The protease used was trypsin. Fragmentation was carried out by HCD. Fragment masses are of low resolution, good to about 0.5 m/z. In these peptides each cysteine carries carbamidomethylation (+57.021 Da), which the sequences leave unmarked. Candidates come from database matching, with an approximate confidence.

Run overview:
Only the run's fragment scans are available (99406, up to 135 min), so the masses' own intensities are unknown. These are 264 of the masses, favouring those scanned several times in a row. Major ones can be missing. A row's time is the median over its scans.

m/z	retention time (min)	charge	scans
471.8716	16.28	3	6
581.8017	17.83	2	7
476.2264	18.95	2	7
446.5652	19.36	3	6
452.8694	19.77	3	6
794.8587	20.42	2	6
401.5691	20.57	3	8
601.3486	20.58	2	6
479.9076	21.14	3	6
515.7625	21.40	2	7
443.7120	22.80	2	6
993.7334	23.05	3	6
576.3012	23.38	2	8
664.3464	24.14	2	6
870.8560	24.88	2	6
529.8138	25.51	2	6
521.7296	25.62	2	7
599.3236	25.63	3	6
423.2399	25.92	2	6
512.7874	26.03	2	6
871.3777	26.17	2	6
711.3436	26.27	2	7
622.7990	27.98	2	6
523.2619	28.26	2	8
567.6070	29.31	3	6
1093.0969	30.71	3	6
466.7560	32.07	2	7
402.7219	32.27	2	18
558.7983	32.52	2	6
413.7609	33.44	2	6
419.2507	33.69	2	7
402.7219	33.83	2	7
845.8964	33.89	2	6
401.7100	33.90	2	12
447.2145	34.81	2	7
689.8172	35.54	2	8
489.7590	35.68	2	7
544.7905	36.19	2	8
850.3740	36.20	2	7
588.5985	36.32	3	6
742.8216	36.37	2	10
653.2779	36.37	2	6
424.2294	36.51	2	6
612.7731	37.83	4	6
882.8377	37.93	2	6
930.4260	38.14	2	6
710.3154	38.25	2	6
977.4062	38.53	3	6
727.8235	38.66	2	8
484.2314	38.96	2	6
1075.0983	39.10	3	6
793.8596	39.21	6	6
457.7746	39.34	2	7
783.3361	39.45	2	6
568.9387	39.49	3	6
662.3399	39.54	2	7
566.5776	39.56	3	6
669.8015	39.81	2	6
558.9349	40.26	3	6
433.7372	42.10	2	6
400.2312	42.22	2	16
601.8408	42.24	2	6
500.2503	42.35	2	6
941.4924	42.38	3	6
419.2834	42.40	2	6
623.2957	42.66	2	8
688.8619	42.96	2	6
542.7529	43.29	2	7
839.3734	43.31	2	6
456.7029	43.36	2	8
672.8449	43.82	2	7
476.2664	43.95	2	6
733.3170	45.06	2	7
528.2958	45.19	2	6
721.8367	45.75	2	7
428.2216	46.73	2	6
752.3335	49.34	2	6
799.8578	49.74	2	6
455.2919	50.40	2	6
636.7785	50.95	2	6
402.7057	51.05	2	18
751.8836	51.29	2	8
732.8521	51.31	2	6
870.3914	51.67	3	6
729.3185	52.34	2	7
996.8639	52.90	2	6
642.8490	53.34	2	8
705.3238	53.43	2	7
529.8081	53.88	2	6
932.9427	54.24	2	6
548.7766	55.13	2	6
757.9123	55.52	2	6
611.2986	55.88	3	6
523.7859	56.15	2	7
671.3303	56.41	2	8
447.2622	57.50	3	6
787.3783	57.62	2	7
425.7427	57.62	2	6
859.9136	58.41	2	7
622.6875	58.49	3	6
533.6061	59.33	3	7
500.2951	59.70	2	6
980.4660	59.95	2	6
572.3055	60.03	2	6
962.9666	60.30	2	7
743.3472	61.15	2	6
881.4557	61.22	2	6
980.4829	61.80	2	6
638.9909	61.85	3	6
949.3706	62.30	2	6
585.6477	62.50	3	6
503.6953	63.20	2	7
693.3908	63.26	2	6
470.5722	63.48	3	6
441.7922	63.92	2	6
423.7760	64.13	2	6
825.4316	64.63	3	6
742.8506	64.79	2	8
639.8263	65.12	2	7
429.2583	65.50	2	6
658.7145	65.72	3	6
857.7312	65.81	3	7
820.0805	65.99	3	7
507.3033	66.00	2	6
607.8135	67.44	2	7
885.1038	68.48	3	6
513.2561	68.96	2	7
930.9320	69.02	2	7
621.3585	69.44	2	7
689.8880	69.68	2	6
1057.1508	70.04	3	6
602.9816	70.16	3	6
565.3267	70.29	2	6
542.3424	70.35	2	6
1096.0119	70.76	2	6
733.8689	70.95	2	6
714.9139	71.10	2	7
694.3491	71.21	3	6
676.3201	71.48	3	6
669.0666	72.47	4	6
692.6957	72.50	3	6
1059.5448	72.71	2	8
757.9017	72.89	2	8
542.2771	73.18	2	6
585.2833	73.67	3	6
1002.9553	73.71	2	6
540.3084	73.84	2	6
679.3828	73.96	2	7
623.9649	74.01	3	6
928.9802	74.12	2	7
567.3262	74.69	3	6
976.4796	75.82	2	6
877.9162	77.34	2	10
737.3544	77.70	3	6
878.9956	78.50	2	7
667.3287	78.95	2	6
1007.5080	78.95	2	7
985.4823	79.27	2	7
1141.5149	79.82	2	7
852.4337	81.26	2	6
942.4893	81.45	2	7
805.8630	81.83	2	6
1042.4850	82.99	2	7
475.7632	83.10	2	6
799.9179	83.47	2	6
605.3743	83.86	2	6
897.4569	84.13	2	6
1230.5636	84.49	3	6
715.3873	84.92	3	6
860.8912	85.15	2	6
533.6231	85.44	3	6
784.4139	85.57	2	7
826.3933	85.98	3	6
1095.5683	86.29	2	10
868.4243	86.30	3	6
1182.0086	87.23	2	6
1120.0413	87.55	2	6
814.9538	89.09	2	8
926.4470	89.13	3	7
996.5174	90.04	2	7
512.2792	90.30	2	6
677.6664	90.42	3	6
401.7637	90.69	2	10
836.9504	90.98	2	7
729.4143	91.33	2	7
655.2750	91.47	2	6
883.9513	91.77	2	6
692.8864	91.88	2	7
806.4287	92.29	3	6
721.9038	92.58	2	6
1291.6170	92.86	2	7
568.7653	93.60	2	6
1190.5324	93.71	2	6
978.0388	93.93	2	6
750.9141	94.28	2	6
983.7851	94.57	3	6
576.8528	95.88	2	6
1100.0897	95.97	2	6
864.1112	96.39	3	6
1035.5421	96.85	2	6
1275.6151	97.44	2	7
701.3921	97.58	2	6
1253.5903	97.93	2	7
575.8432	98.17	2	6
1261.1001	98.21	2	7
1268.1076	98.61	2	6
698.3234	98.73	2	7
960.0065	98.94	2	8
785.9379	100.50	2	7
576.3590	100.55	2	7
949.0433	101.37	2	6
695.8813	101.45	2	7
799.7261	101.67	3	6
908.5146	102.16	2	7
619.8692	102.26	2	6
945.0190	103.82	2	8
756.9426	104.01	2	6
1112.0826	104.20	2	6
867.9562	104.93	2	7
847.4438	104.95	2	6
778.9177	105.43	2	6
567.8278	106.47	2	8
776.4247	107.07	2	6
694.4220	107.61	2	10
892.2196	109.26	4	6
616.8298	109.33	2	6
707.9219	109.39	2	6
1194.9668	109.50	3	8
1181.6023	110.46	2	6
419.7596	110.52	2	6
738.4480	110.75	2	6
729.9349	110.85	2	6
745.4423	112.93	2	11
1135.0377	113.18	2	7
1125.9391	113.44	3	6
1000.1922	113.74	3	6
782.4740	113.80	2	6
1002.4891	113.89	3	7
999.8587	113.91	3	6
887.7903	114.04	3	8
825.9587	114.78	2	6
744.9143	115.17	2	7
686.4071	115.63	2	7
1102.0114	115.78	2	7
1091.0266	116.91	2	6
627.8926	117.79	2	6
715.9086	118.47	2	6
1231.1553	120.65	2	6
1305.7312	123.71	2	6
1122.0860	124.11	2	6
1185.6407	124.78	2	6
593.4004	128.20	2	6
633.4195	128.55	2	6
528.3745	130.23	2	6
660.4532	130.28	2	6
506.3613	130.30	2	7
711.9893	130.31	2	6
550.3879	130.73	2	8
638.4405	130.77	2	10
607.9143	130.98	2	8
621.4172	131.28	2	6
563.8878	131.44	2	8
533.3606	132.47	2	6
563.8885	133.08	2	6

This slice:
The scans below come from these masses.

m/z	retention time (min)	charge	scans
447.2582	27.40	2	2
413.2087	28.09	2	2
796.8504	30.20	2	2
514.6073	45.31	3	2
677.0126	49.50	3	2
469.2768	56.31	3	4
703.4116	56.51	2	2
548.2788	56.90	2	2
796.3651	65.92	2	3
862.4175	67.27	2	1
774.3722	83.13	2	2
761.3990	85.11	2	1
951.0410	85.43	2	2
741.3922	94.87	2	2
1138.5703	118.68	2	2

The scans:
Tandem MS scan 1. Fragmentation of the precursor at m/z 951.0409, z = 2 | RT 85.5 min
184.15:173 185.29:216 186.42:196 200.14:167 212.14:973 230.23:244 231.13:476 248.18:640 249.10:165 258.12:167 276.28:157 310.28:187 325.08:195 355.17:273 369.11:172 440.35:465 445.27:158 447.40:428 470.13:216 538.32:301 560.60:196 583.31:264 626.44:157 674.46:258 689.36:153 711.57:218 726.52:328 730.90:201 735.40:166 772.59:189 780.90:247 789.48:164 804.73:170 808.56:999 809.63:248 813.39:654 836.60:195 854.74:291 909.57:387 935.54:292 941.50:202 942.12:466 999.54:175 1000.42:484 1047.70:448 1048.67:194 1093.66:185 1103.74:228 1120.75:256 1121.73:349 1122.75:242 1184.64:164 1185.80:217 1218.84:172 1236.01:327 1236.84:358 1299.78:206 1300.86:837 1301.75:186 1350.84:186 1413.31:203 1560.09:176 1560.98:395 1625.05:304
Ranking:
* VLAALEEQPAAPPPLLSGK: probable
Fragment annotation:
y_7: 711.57
y_8: 808.56
y_11: 1047.70
b_4: 355.17
b_7: 726.52
b_8: 854.74
b_11: 1093.66
b_8-H2O: 836.60
a_2: 185.29
y_9++ or a_5: 440.35
p-H2O++: 942.12
y_8 iso1: 809.63
y_11 iso1: 1048.67

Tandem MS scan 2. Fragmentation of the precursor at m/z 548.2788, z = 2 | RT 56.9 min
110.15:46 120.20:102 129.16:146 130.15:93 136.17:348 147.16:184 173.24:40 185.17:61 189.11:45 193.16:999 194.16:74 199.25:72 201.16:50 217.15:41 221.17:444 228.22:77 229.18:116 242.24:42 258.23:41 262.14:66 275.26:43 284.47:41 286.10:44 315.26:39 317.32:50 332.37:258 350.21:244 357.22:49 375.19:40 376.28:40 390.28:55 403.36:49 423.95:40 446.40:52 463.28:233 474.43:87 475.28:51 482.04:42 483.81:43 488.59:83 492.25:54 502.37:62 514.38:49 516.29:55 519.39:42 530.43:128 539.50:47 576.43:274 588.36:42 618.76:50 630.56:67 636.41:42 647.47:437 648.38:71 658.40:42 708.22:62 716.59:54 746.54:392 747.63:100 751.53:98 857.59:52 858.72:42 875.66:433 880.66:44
Ranking:
* GYEVALMGQK: secure
Fragment annotation:
y_1: 147.16
y_2: 275.26
y_3: 332.37
y_4: 463.28
y_5: 576.43
y_6: 647.47
y_7: 746.54
y_8: 875.66
b_2: 221.17
b_3: 350.21
y_1-H2O: 129.16
y_2-NH3: 258.23
y_3-NH3: 315.26
y_4-NH3: 446.40
y_8-H2O: 857.59
b_5-H2O: 502.37
a_2: 193.16
imm(Y): 136.17
y_6 iso1: 648.38
y_7 iso1: 747.63

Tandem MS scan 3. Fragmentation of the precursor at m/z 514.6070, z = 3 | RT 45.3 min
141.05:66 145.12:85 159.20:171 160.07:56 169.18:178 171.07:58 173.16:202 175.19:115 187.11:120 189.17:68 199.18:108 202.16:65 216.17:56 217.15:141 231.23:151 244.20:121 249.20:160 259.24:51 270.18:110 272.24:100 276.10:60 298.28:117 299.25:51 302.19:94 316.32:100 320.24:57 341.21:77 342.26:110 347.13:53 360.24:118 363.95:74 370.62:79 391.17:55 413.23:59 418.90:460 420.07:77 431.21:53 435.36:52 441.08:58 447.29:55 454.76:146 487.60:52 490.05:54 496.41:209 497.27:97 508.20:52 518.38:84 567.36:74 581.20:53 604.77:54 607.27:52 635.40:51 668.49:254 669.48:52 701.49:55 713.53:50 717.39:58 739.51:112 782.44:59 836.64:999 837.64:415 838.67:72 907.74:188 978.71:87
Ranking:
* VSEFTAAPATAHAIR: secure
Fragment annotation:
y_1: 175.19
y_4: 496.41
y_5: 567.36
y_6: 668.49
y_7: 739.51
y_8: 836.64
y_8++: 418.90
y_9: 907.74
y_10: 978.71
y_10++: 490.05
b_2: 187.11
b_3: 316.32
b_6: 635.40
y_3-NH3: 342.26
b_2-H2O: 169.18
b_3-H2O: 298.28
a_2: 159.20
a_4: 435.36
y_8 iso1: 837.64

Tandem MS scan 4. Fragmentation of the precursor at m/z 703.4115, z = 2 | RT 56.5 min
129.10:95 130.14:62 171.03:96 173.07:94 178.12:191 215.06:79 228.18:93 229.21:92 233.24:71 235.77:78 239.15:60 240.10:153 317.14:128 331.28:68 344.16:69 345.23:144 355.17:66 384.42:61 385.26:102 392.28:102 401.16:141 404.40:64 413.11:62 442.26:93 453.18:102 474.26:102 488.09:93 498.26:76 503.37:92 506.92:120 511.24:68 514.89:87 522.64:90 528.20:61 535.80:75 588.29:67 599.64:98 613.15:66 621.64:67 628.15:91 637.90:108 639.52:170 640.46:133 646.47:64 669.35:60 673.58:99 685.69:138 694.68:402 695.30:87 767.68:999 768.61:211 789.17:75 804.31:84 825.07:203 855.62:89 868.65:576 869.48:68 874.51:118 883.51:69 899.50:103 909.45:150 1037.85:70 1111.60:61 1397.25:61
Ranking:
* SLVTHTPAPTLLR: probable
Fragment annotation:
y_5: 599.64
y_7: 767.68
y_8: 868.65
b_6: 639.52
b_8++: 404.40
b_9++: 453.18
b_6-H2O: 621.64
a_2: 173.07
b_4 or y_3: 401.16
y_9++ or b_10++: 503.37
p-H2O++: 694.68
y_7 iso1: 768.61
y_8 iso1: 869.48

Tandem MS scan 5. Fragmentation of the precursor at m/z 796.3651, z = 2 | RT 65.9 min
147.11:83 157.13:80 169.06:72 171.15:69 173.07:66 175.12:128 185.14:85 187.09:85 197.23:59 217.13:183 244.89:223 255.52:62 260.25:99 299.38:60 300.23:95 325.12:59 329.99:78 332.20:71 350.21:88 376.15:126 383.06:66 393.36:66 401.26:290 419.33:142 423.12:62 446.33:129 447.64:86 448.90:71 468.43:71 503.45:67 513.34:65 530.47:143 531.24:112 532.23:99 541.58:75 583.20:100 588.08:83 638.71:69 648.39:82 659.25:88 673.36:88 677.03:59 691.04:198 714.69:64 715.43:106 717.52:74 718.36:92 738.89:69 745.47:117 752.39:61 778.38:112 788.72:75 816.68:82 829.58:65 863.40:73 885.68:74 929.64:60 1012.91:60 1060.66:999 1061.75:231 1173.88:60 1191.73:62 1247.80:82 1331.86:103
Ranking:
* DTSDLPFASQEPER: secure
Fragment annotation:
y_1: 175.12
y_4: 530.47
y_6: 745.47
y_7: 816.68
y_9: 1060.66
y_13++: 738.89
b_2: 217.13
b_4: 419.33
b_11: 1191.73
y_1-H2O: 157.13
y_4-NH3: 513.34
b_8-H2O: 829.58
y_3 or b_4-H2O: 401.26
y_9 iso1: 1061.75

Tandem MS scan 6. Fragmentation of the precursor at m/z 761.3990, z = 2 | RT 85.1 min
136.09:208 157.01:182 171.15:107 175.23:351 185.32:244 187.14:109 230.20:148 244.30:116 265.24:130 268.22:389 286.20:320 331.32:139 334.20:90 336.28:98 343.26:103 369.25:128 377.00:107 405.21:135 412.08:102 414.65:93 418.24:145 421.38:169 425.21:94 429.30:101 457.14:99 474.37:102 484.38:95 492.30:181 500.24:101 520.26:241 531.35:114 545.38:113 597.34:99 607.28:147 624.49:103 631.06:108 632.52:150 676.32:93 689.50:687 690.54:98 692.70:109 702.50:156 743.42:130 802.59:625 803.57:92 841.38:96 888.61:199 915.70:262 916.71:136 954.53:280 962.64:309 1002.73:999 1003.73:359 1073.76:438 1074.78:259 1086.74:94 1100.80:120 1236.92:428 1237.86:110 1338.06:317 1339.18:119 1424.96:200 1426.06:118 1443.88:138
Ranking:
* PSTYASILGTIQDR: secure
Fragment annotation:
y_1: 175.23
y_3: 418.24
y_4: 531.35
y_5: 632.52
y_6: 689.50
y_7: 802.59
y_8: 915.70
y_9: 1002.73
y_10: 1073.76
y_11: 1236.92
y_12: 1338.06
y_13: 1424.96
b_2: 185.32
b_3: 286.20
b_5: 520.26
b_6: 607.28
b_3-H2O: 268.22
b_7-H2O: 702.50
b_11-H2O: 1086.74
a_4: 421.38
a_5: 492.30
imm(Y): 136.09
y_6 iso1: 690.54
y_7 iso1: 803.57
y_8 iso1: 916.71
y_9 iso1: 1003.73
y_10 iso1: 1074.78
y_11 iso1: 1237.86
y_12 iso1: 1339.18
y_13 iso1: 1426.06

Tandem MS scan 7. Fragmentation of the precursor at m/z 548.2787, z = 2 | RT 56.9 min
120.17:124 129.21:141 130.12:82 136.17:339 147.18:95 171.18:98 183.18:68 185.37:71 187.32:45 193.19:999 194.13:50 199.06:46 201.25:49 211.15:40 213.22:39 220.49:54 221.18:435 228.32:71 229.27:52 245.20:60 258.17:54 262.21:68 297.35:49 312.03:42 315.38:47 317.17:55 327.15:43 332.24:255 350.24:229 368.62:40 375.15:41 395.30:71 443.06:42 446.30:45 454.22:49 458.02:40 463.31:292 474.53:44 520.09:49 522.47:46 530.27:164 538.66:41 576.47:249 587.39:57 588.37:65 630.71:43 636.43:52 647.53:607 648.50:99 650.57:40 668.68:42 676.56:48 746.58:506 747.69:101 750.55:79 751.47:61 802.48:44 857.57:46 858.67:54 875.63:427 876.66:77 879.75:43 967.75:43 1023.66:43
Same precursor as scan 2 and at about the same time. Recurring here: scan 2's b_2, b_3, y_1, y_4, y_5, y_6, y_7 and y_8.
Ranking:
* GYEVALMGQK: secure
Fragment annotation:
y_1: 147.18
y_4: 463.31
y_5: 576.47
y_6: 647.53
y_7: 746.58
y_8: 875.63
b_2: 221.18
b_3: 350.24
y_1-H2O: 129.21
y_2-NH3: 258.17
y_4-NH3: 446.30
y_8-H2O: 857.57
a_2: 193.19
y_3 or b_3-H2O: 332.24
imm(Y): 136.17
y_6 iso1: 648.50
y_7 iso1: 747.69
y_8 iso1: 876.66

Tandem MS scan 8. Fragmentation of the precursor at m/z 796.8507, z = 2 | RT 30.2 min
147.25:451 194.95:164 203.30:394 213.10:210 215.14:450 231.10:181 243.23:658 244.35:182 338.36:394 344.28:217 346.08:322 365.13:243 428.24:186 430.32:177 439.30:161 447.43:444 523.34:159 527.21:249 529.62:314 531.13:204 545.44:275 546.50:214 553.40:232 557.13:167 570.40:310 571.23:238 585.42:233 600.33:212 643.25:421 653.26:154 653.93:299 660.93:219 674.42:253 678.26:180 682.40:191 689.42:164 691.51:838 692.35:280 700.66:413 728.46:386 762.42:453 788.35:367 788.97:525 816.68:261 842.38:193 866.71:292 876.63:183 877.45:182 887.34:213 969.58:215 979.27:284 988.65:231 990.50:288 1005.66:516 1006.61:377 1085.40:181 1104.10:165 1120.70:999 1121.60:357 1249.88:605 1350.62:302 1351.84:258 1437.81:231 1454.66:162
Ranking:
* LETEDENADENSVK: secure
Fragment annotation:
y_1: 147.25
y_4: 447.43
y_6: 691.51
y_7: 762.42
y_8: 876.63
y_9: 1005.66
y_10: 1120.70
y_11: 1249.88
y_12: 1350.62
b_2: 243.23
b_3: 344.28
y_6-NH3: 674.42
y_9-NH3: 988.65
b_5-H2O: 570.40
a_2: 215.14
a_6: 689.42
y_6 iso1: 692.35
y_9 iso1: 1006.61
y_10 iso1: 1121.60

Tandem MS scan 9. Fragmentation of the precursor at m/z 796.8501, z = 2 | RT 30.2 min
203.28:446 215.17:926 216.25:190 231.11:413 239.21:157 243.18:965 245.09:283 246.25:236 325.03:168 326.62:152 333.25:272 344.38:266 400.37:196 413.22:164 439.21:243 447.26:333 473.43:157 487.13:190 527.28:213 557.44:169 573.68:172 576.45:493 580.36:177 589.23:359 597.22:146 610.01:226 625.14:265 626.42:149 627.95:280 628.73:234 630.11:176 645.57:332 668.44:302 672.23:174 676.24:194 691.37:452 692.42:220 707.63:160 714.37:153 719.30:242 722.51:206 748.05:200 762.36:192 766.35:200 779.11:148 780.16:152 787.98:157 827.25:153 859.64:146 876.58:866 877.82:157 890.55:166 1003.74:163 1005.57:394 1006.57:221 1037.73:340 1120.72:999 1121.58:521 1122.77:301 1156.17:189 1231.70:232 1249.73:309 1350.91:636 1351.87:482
Same precursor as scan 8 and at about the same time. Shared peaks include scan 8's y_4, y_6, y_7, y_8, y_9, y_10, y_11 and y_12.
Ranking:
* LETEDENADENSVK: secure
Fragment annotation:
y_3: 333.25
y_4: 447.26
y_5: 576.45
y_6: 691.37
y_7: 762.36
y_8: 876.58
y_9: 1005.57
y_10: 1120.72
y_11: 1249.73
y_12: 1350.91
y_12++: 676.24
b_2: 243.18
b_3: 344.38
b_4: 473.43
y_11-H2O: 1231.70
a_2: 215.17
p-H2O++: 787.98
y_6 iso1: 692.42
y_9 iso1: 1006.57
y_10 iso1: 1121.58
y_12 iso1: 1351.87

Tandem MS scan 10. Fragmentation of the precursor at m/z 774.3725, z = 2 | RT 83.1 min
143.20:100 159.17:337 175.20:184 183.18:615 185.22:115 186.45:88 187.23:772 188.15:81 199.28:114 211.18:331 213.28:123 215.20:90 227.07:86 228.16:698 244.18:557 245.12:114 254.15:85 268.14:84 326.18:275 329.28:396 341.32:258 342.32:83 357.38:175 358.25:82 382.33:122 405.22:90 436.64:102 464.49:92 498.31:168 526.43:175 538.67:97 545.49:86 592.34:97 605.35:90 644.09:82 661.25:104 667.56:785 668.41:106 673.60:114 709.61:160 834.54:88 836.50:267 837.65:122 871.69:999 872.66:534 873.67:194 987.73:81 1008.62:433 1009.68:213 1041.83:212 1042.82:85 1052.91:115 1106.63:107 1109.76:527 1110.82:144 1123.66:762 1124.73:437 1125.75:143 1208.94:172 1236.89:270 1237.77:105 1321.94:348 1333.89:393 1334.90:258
Ranking: none found

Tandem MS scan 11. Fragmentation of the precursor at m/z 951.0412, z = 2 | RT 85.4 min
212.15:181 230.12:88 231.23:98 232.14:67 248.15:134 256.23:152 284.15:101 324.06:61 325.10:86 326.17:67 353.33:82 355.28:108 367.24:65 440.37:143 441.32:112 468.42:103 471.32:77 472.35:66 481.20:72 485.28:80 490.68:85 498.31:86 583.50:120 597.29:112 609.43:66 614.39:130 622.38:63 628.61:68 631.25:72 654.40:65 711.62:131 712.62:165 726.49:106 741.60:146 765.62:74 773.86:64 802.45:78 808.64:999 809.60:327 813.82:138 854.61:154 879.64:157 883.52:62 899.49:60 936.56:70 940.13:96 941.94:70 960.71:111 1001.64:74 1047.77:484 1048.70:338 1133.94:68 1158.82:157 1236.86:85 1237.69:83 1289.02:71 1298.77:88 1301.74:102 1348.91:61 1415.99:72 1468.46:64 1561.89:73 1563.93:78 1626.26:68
The same precursor as scan 1 and at about the same time. Recurring here: that scan's b_4, b_7, b_8, y_7, y_8 and y_11.
Ranking:
* VLAALEEQPAAPPPLLSGK: secure
Fragment annotation:
y_6: 614.39
y_7: 711.62
y_8: 808.64
y_9: 879.64
y_11: 1047.77
b_3: 284.15
b_4: 355.28
b_5: 468.42
b_6: 597.29
b_7: 726.49
b_8: 854.61
y_12-NH3: 1158.82
y_14-H2O: 1415.99
a_3: 256.23
a_5 or y_9++: 440.37
y_8 iso1: 809.60
y_11 iso1: 1048.70

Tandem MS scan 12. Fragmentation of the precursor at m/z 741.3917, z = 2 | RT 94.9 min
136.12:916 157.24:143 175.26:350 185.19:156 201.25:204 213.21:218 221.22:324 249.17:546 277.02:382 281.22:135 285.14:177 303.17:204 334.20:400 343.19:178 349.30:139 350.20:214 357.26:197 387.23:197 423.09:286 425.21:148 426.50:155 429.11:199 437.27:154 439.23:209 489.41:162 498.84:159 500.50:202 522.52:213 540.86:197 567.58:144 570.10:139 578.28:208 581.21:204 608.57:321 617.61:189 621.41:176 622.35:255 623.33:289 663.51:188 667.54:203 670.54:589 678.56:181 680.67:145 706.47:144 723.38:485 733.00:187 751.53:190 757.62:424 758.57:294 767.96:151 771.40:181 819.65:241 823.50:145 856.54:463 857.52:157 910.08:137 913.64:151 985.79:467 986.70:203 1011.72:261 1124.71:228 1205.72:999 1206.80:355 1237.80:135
Ranking:
* LYGYEVSPVLWR: probable
Fragment annotation:
y_1: 175.26
y_5: 670.54
y_6: 757.62
y_7: 856.54
y_7++: 429.11
y_8: 985.79
y_10: 1205.72
b_2: 277.02
b_3: 334.20
y_1-H2O: 157.24
y_2-H2O: 343.19
b_5-H2O: 608.57
a_2: 249.17
imm(Y): 136.12
y_7 iso1: 857.52
y_8 iso1: 986.70
y_10 iso1: 1206.80

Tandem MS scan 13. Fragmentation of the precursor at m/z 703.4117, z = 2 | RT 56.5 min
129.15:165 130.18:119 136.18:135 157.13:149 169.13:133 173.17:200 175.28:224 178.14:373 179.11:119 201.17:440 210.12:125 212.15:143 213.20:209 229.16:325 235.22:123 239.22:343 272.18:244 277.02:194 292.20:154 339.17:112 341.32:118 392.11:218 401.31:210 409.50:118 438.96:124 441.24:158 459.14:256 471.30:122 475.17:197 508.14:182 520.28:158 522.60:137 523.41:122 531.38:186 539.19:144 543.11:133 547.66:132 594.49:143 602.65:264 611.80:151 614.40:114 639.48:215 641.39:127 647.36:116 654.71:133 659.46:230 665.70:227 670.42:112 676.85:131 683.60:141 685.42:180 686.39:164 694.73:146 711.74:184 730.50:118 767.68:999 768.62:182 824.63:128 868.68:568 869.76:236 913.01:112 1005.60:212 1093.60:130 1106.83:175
Same precursor as scan 4 and at about the same time. Recurring here: scan 4's b_6, y_7 and y_8.
Ranking:
* SLVTHTPAPTLLR: secure
Fragment annotation:
y_1: 175.28
y_6: 670.42
y_7: 767.68
y_8: 868.68
y_10: 1106.83
b_2: 201.17
b_6: 639.48
y_1-H2O: 157.13
b_5-H2O: 520.28
a_2: 173.17
a_3: 272.18
b_4 or y_3: 401.31
y_9 or b_10: 1005.60
p-H2O++: 694.73
y_7 iso1: 768.62
y_8 iso1: 869.76

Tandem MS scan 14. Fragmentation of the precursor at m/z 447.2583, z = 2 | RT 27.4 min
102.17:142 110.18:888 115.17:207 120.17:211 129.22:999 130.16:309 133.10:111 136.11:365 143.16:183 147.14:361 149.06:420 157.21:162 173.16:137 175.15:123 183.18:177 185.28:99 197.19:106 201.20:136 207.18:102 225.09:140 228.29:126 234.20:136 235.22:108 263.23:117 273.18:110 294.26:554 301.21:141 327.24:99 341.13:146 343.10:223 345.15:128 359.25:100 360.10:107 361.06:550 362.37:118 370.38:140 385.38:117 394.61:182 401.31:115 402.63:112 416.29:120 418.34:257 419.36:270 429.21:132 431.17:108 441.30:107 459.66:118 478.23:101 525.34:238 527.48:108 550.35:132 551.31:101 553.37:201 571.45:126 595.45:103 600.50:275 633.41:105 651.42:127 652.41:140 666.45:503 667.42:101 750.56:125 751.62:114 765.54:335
Ranking:
* KVLSGDFK: secure
Fragment annotation:
y_1: 147.14
y_2: 294.26
y_5: 553.37
y_6: 666.45
y_7: 765.54
b_2: 228.29
b_6: 600.50
y_1-H2O: 129.22
imm(F): 120.17
y_6 iso1: 667.42

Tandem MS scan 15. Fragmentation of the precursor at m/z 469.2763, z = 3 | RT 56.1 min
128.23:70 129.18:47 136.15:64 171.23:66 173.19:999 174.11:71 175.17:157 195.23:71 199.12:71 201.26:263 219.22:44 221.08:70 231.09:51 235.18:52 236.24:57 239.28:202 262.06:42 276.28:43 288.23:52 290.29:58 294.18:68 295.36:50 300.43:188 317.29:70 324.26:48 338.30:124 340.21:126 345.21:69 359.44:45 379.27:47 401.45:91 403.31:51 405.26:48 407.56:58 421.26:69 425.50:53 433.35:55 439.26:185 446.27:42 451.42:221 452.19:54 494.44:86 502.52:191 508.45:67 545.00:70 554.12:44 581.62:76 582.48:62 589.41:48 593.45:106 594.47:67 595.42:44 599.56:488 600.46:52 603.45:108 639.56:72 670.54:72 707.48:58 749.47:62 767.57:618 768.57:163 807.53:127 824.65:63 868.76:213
The same neutral mass as scan 4, at another charge and at about the same time. Recurring here: that scan's b_6, y_5, y_7 and y_8.
Ranking:
* SLVTHTPAPTLLR: secure
Fragment annotation:
y_1: 175.17
y_2: 288.23
y_4: 502.52
y_5: 599.56
y_6: 670.54
y_7: 767.57
y_8: 868.76
y_10++: 554.12
y_11++: 603.45
b_2: 201.26
b_3: 300.43
b_6: 639.56
b_8: 807.53
a_2: 173.19
y_3 or b_4: 401.45
b_10-H2O++ or y_9-H2O++: 494.44
y_5 iso1: 600.46
y_7 iso1: 768.57

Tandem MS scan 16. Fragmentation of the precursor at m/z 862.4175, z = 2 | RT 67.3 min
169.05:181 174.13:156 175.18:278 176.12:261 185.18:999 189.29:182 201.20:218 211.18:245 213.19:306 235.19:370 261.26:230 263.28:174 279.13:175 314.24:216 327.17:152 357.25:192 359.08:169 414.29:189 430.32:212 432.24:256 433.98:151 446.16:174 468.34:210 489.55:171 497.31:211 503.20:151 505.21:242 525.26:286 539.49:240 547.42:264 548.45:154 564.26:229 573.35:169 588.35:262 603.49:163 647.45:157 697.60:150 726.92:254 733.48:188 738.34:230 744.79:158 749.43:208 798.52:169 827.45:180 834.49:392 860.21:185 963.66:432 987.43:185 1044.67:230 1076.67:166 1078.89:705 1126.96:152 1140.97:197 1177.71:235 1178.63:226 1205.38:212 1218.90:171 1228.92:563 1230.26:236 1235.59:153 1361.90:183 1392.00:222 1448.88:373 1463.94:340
Ranking: unassigned

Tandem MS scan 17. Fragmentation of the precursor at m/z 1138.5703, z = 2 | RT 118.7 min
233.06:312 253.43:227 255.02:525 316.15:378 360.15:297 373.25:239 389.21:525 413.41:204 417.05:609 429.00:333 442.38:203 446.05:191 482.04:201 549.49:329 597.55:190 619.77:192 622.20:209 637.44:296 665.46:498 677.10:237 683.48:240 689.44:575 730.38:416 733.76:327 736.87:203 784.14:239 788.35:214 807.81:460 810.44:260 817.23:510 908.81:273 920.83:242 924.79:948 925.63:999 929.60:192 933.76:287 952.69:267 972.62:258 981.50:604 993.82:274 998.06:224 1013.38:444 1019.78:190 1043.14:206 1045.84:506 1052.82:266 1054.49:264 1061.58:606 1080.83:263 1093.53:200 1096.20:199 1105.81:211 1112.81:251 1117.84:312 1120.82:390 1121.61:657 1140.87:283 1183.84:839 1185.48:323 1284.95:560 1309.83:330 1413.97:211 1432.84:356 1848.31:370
Ranking:
* EGELPGFDFTPLDQVEILEK: probable
Fragment annotation:
y_3: 389.21
y_10: 1183.84
y_11: 1284.95
y_16: 1848.31
y_16++: 924.79
y_17++: 981.50
y_18++: 1045.84
b_3: 316.15
b_4: 429.00
b_10: 1093.53
b_7 or y_6: 730.38

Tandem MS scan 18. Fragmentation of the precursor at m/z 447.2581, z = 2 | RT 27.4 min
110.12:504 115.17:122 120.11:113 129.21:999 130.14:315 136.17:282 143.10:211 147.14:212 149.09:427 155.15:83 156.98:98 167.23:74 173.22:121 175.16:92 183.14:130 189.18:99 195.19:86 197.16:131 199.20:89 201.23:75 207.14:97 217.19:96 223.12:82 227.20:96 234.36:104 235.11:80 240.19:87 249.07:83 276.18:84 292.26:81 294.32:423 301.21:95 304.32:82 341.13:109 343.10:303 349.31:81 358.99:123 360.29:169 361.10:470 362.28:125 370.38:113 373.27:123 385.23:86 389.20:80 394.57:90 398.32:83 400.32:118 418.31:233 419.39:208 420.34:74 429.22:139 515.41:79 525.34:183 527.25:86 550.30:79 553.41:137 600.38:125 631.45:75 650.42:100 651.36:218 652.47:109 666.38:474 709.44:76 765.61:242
The same precursor as scan 14 and at about the same time. Recurring here: scan 14's b_6, y_1, y_2, y_5, y_6 and y_7.
Ranking:
* KVLSGDFK: secure
Fragment annotation:
y_1: 147.14
y_2: 294.32
y_5: 553.41
y_6: 666.38
y_7: 765.61
b_6: 600.38
y_1-H2O: 129.21
y_2-H2O: 276.18
imm(F): 120.11

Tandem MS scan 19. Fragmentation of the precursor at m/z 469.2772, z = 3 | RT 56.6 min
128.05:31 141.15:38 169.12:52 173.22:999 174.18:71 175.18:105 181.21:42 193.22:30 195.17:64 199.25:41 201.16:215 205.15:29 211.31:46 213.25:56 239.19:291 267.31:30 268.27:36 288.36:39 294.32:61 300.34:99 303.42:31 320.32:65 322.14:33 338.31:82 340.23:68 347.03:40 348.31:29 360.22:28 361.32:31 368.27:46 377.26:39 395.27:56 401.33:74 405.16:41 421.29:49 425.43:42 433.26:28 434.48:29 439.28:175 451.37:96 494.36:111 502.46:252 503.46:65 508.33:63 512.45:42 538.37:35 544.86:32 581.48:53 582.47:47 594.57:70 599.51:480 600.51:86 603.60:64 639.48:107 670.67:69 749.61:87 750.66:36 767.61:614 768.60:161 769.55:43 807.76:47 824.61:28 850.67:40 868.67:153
The same neutral mass as scan 13, in a different charge state and at about the same time. The peaks in common include that scan's b_2, b_6, y_1, y_6, y_7 and y_8.
Ranking:
* SLVTHTPAPTLLR: secure
Fragment annotation:
y_1: 175.18
y_2: 288.36
y_4: 502.46
y_5: 599.51
y_6: 670.67
y_7: 767.61
y_8: 868.67
y_11++: 603.60
b_2: 201.16
b_3: 300.34
b_5: 538.37
b_6: 639.48
b_6++: 320.32
y_5-H2O: 581.48
y_7-H2O: 749.61
a_2: 173.22
b_10-H2O++ or y_9-H2O++: 494.36
y_5 iso1: 600.51
y_7-H2O iso1: 750.66
y_7 iso1: 768.60

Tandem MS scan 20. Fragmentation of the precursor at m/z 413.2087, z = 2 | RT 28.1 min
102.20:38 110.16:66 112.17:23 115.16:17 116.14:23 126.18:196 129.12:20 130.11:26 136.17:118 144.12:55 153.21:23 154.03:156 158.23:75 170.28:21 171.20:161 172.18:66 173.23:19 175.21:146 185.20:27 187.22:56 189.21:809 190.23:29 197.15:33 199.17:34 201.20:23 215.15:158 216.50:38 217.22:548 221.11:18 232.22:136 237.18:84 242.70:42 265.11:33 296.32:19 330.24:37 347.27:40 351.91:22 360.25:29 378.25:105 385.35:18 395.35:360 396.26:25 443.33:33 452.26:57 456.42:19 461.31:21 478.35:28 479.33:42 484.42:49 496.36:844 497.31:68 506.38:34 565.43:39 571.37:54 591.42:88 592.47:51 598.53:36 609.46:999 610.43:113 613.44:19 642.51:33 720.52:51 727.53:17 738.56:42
Ranking:
* SELTYGR: secure
Fragment annotation:
y_1: 175.21
y_2: 232.22
y_3: 395.35
y_4: 496.36
y_5: 609.46
y_6: 738.56
b_2: 217.22
b_3: 330.24
y_1-NH3: 158.23
y_2-NH3: 215.15
y_3-NH3: 378.25
y_4-H2O: 478.35
y_4-NH3: 479.33
y_5-H2O: 591.42
y_6-H2O: 720.52
b_2-H2O: 199.17
a_2: 189.21
imm(Y): 136.17
y_3 iso1: 396.26
y_4 iso1: 497.31
y_5 iso1: 610.43

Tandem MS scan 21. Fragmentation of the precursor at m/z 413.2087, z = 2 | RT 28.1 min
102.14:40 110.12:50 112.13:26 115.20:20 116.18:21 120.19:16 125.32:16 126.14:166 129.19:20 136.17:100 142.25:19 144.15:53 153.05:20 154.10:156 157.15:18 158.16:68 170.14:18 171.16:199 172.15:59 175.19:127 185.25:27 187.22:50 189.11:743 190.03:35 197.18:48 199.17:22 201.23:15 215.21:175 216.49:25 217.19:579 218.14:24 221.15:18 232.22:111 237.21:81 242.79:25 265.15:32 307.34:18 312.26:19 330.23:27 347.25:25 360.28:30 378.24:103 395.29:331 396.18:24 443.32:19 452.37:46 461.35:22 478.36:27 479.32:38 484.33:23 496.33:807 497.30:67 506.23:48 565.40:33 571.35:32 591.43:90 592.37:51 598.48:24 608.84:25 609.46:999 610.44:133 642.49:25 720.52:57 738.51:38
Same precursor as scan 20 and at about the same time. Recurring here: scan 20's b_2, b_3, y_1, y_2, y_3, y_4, y_5 and y_6.
Ranking:
* SELTYGR: secure
Fragment annotation:
y_1: 175.19
y_2: 232.22
y_3: 395.29
y_4: 496.33
y_5: 609.46
y_6: 738.51
b_2: 217.19
b_3: 330.23
y_1-NH3: 158.16
y_2-NH3: 215.21
y_3-NH3: 378.24
y_4-H2O: 478.36
y_4-NH3: 479.32
y_5-H2O: 591.43
y_6-H2O: 720.52
b_2-H2O: 199.17
b_3-H2O: 312.26
a_2: 189.11
imm(Y): 136.17
y_3 iso1: 396.18
y_4 iso1: 497.30
y_5 iso1: 610.44

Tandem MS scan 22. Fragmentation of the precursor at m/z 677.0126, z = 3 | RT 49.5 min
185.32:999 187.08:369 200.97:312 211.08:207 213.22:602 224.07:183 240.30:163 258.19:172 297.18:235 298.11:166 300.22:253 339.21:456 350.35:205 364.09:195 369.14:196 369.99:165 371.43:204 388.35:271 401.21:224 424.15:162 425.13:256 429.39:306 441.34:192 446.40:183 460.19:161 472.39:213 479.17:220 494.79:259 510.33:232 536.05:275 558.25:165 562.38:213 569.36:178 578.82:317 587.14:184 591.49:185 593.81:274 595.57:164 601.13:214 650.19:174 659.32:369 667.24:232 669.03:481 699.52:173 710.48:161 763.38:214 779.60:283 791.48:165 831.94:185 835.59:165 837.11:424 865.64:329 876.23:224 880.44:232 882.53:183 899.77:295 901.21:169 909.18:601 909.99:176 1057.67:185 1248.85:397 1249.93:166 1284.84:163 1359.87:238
Ranking: unidentified

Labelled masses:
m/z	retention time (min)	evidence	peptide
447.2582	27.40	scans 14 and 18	KVLSGDFK
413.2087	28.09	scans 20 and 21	SELTYGR
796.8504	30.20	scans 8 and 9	LETEDENADENSVK
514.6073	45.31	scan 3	VSEFTAAPATAHAIR
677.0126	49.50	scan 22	not assigned
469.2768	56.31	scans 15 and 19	SLVTHTPAPTLLR
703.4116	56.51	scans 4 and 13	SLVTHTPAPTLLR
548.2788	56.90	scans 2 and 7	GYEVALMGQK
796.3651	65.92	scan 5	DTSDLPFASQEPER
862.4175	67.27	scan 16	not assigned
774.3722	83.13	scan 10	not assigned
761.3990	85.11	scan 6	PSTYASILGTIQDR
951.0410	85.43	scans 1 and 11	VLAALEEQPAAPPPLLSGK
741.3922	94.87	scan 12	LYGYEVSPVLWR
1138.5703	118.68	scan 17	EGELPGFDFTPLDQVEILEK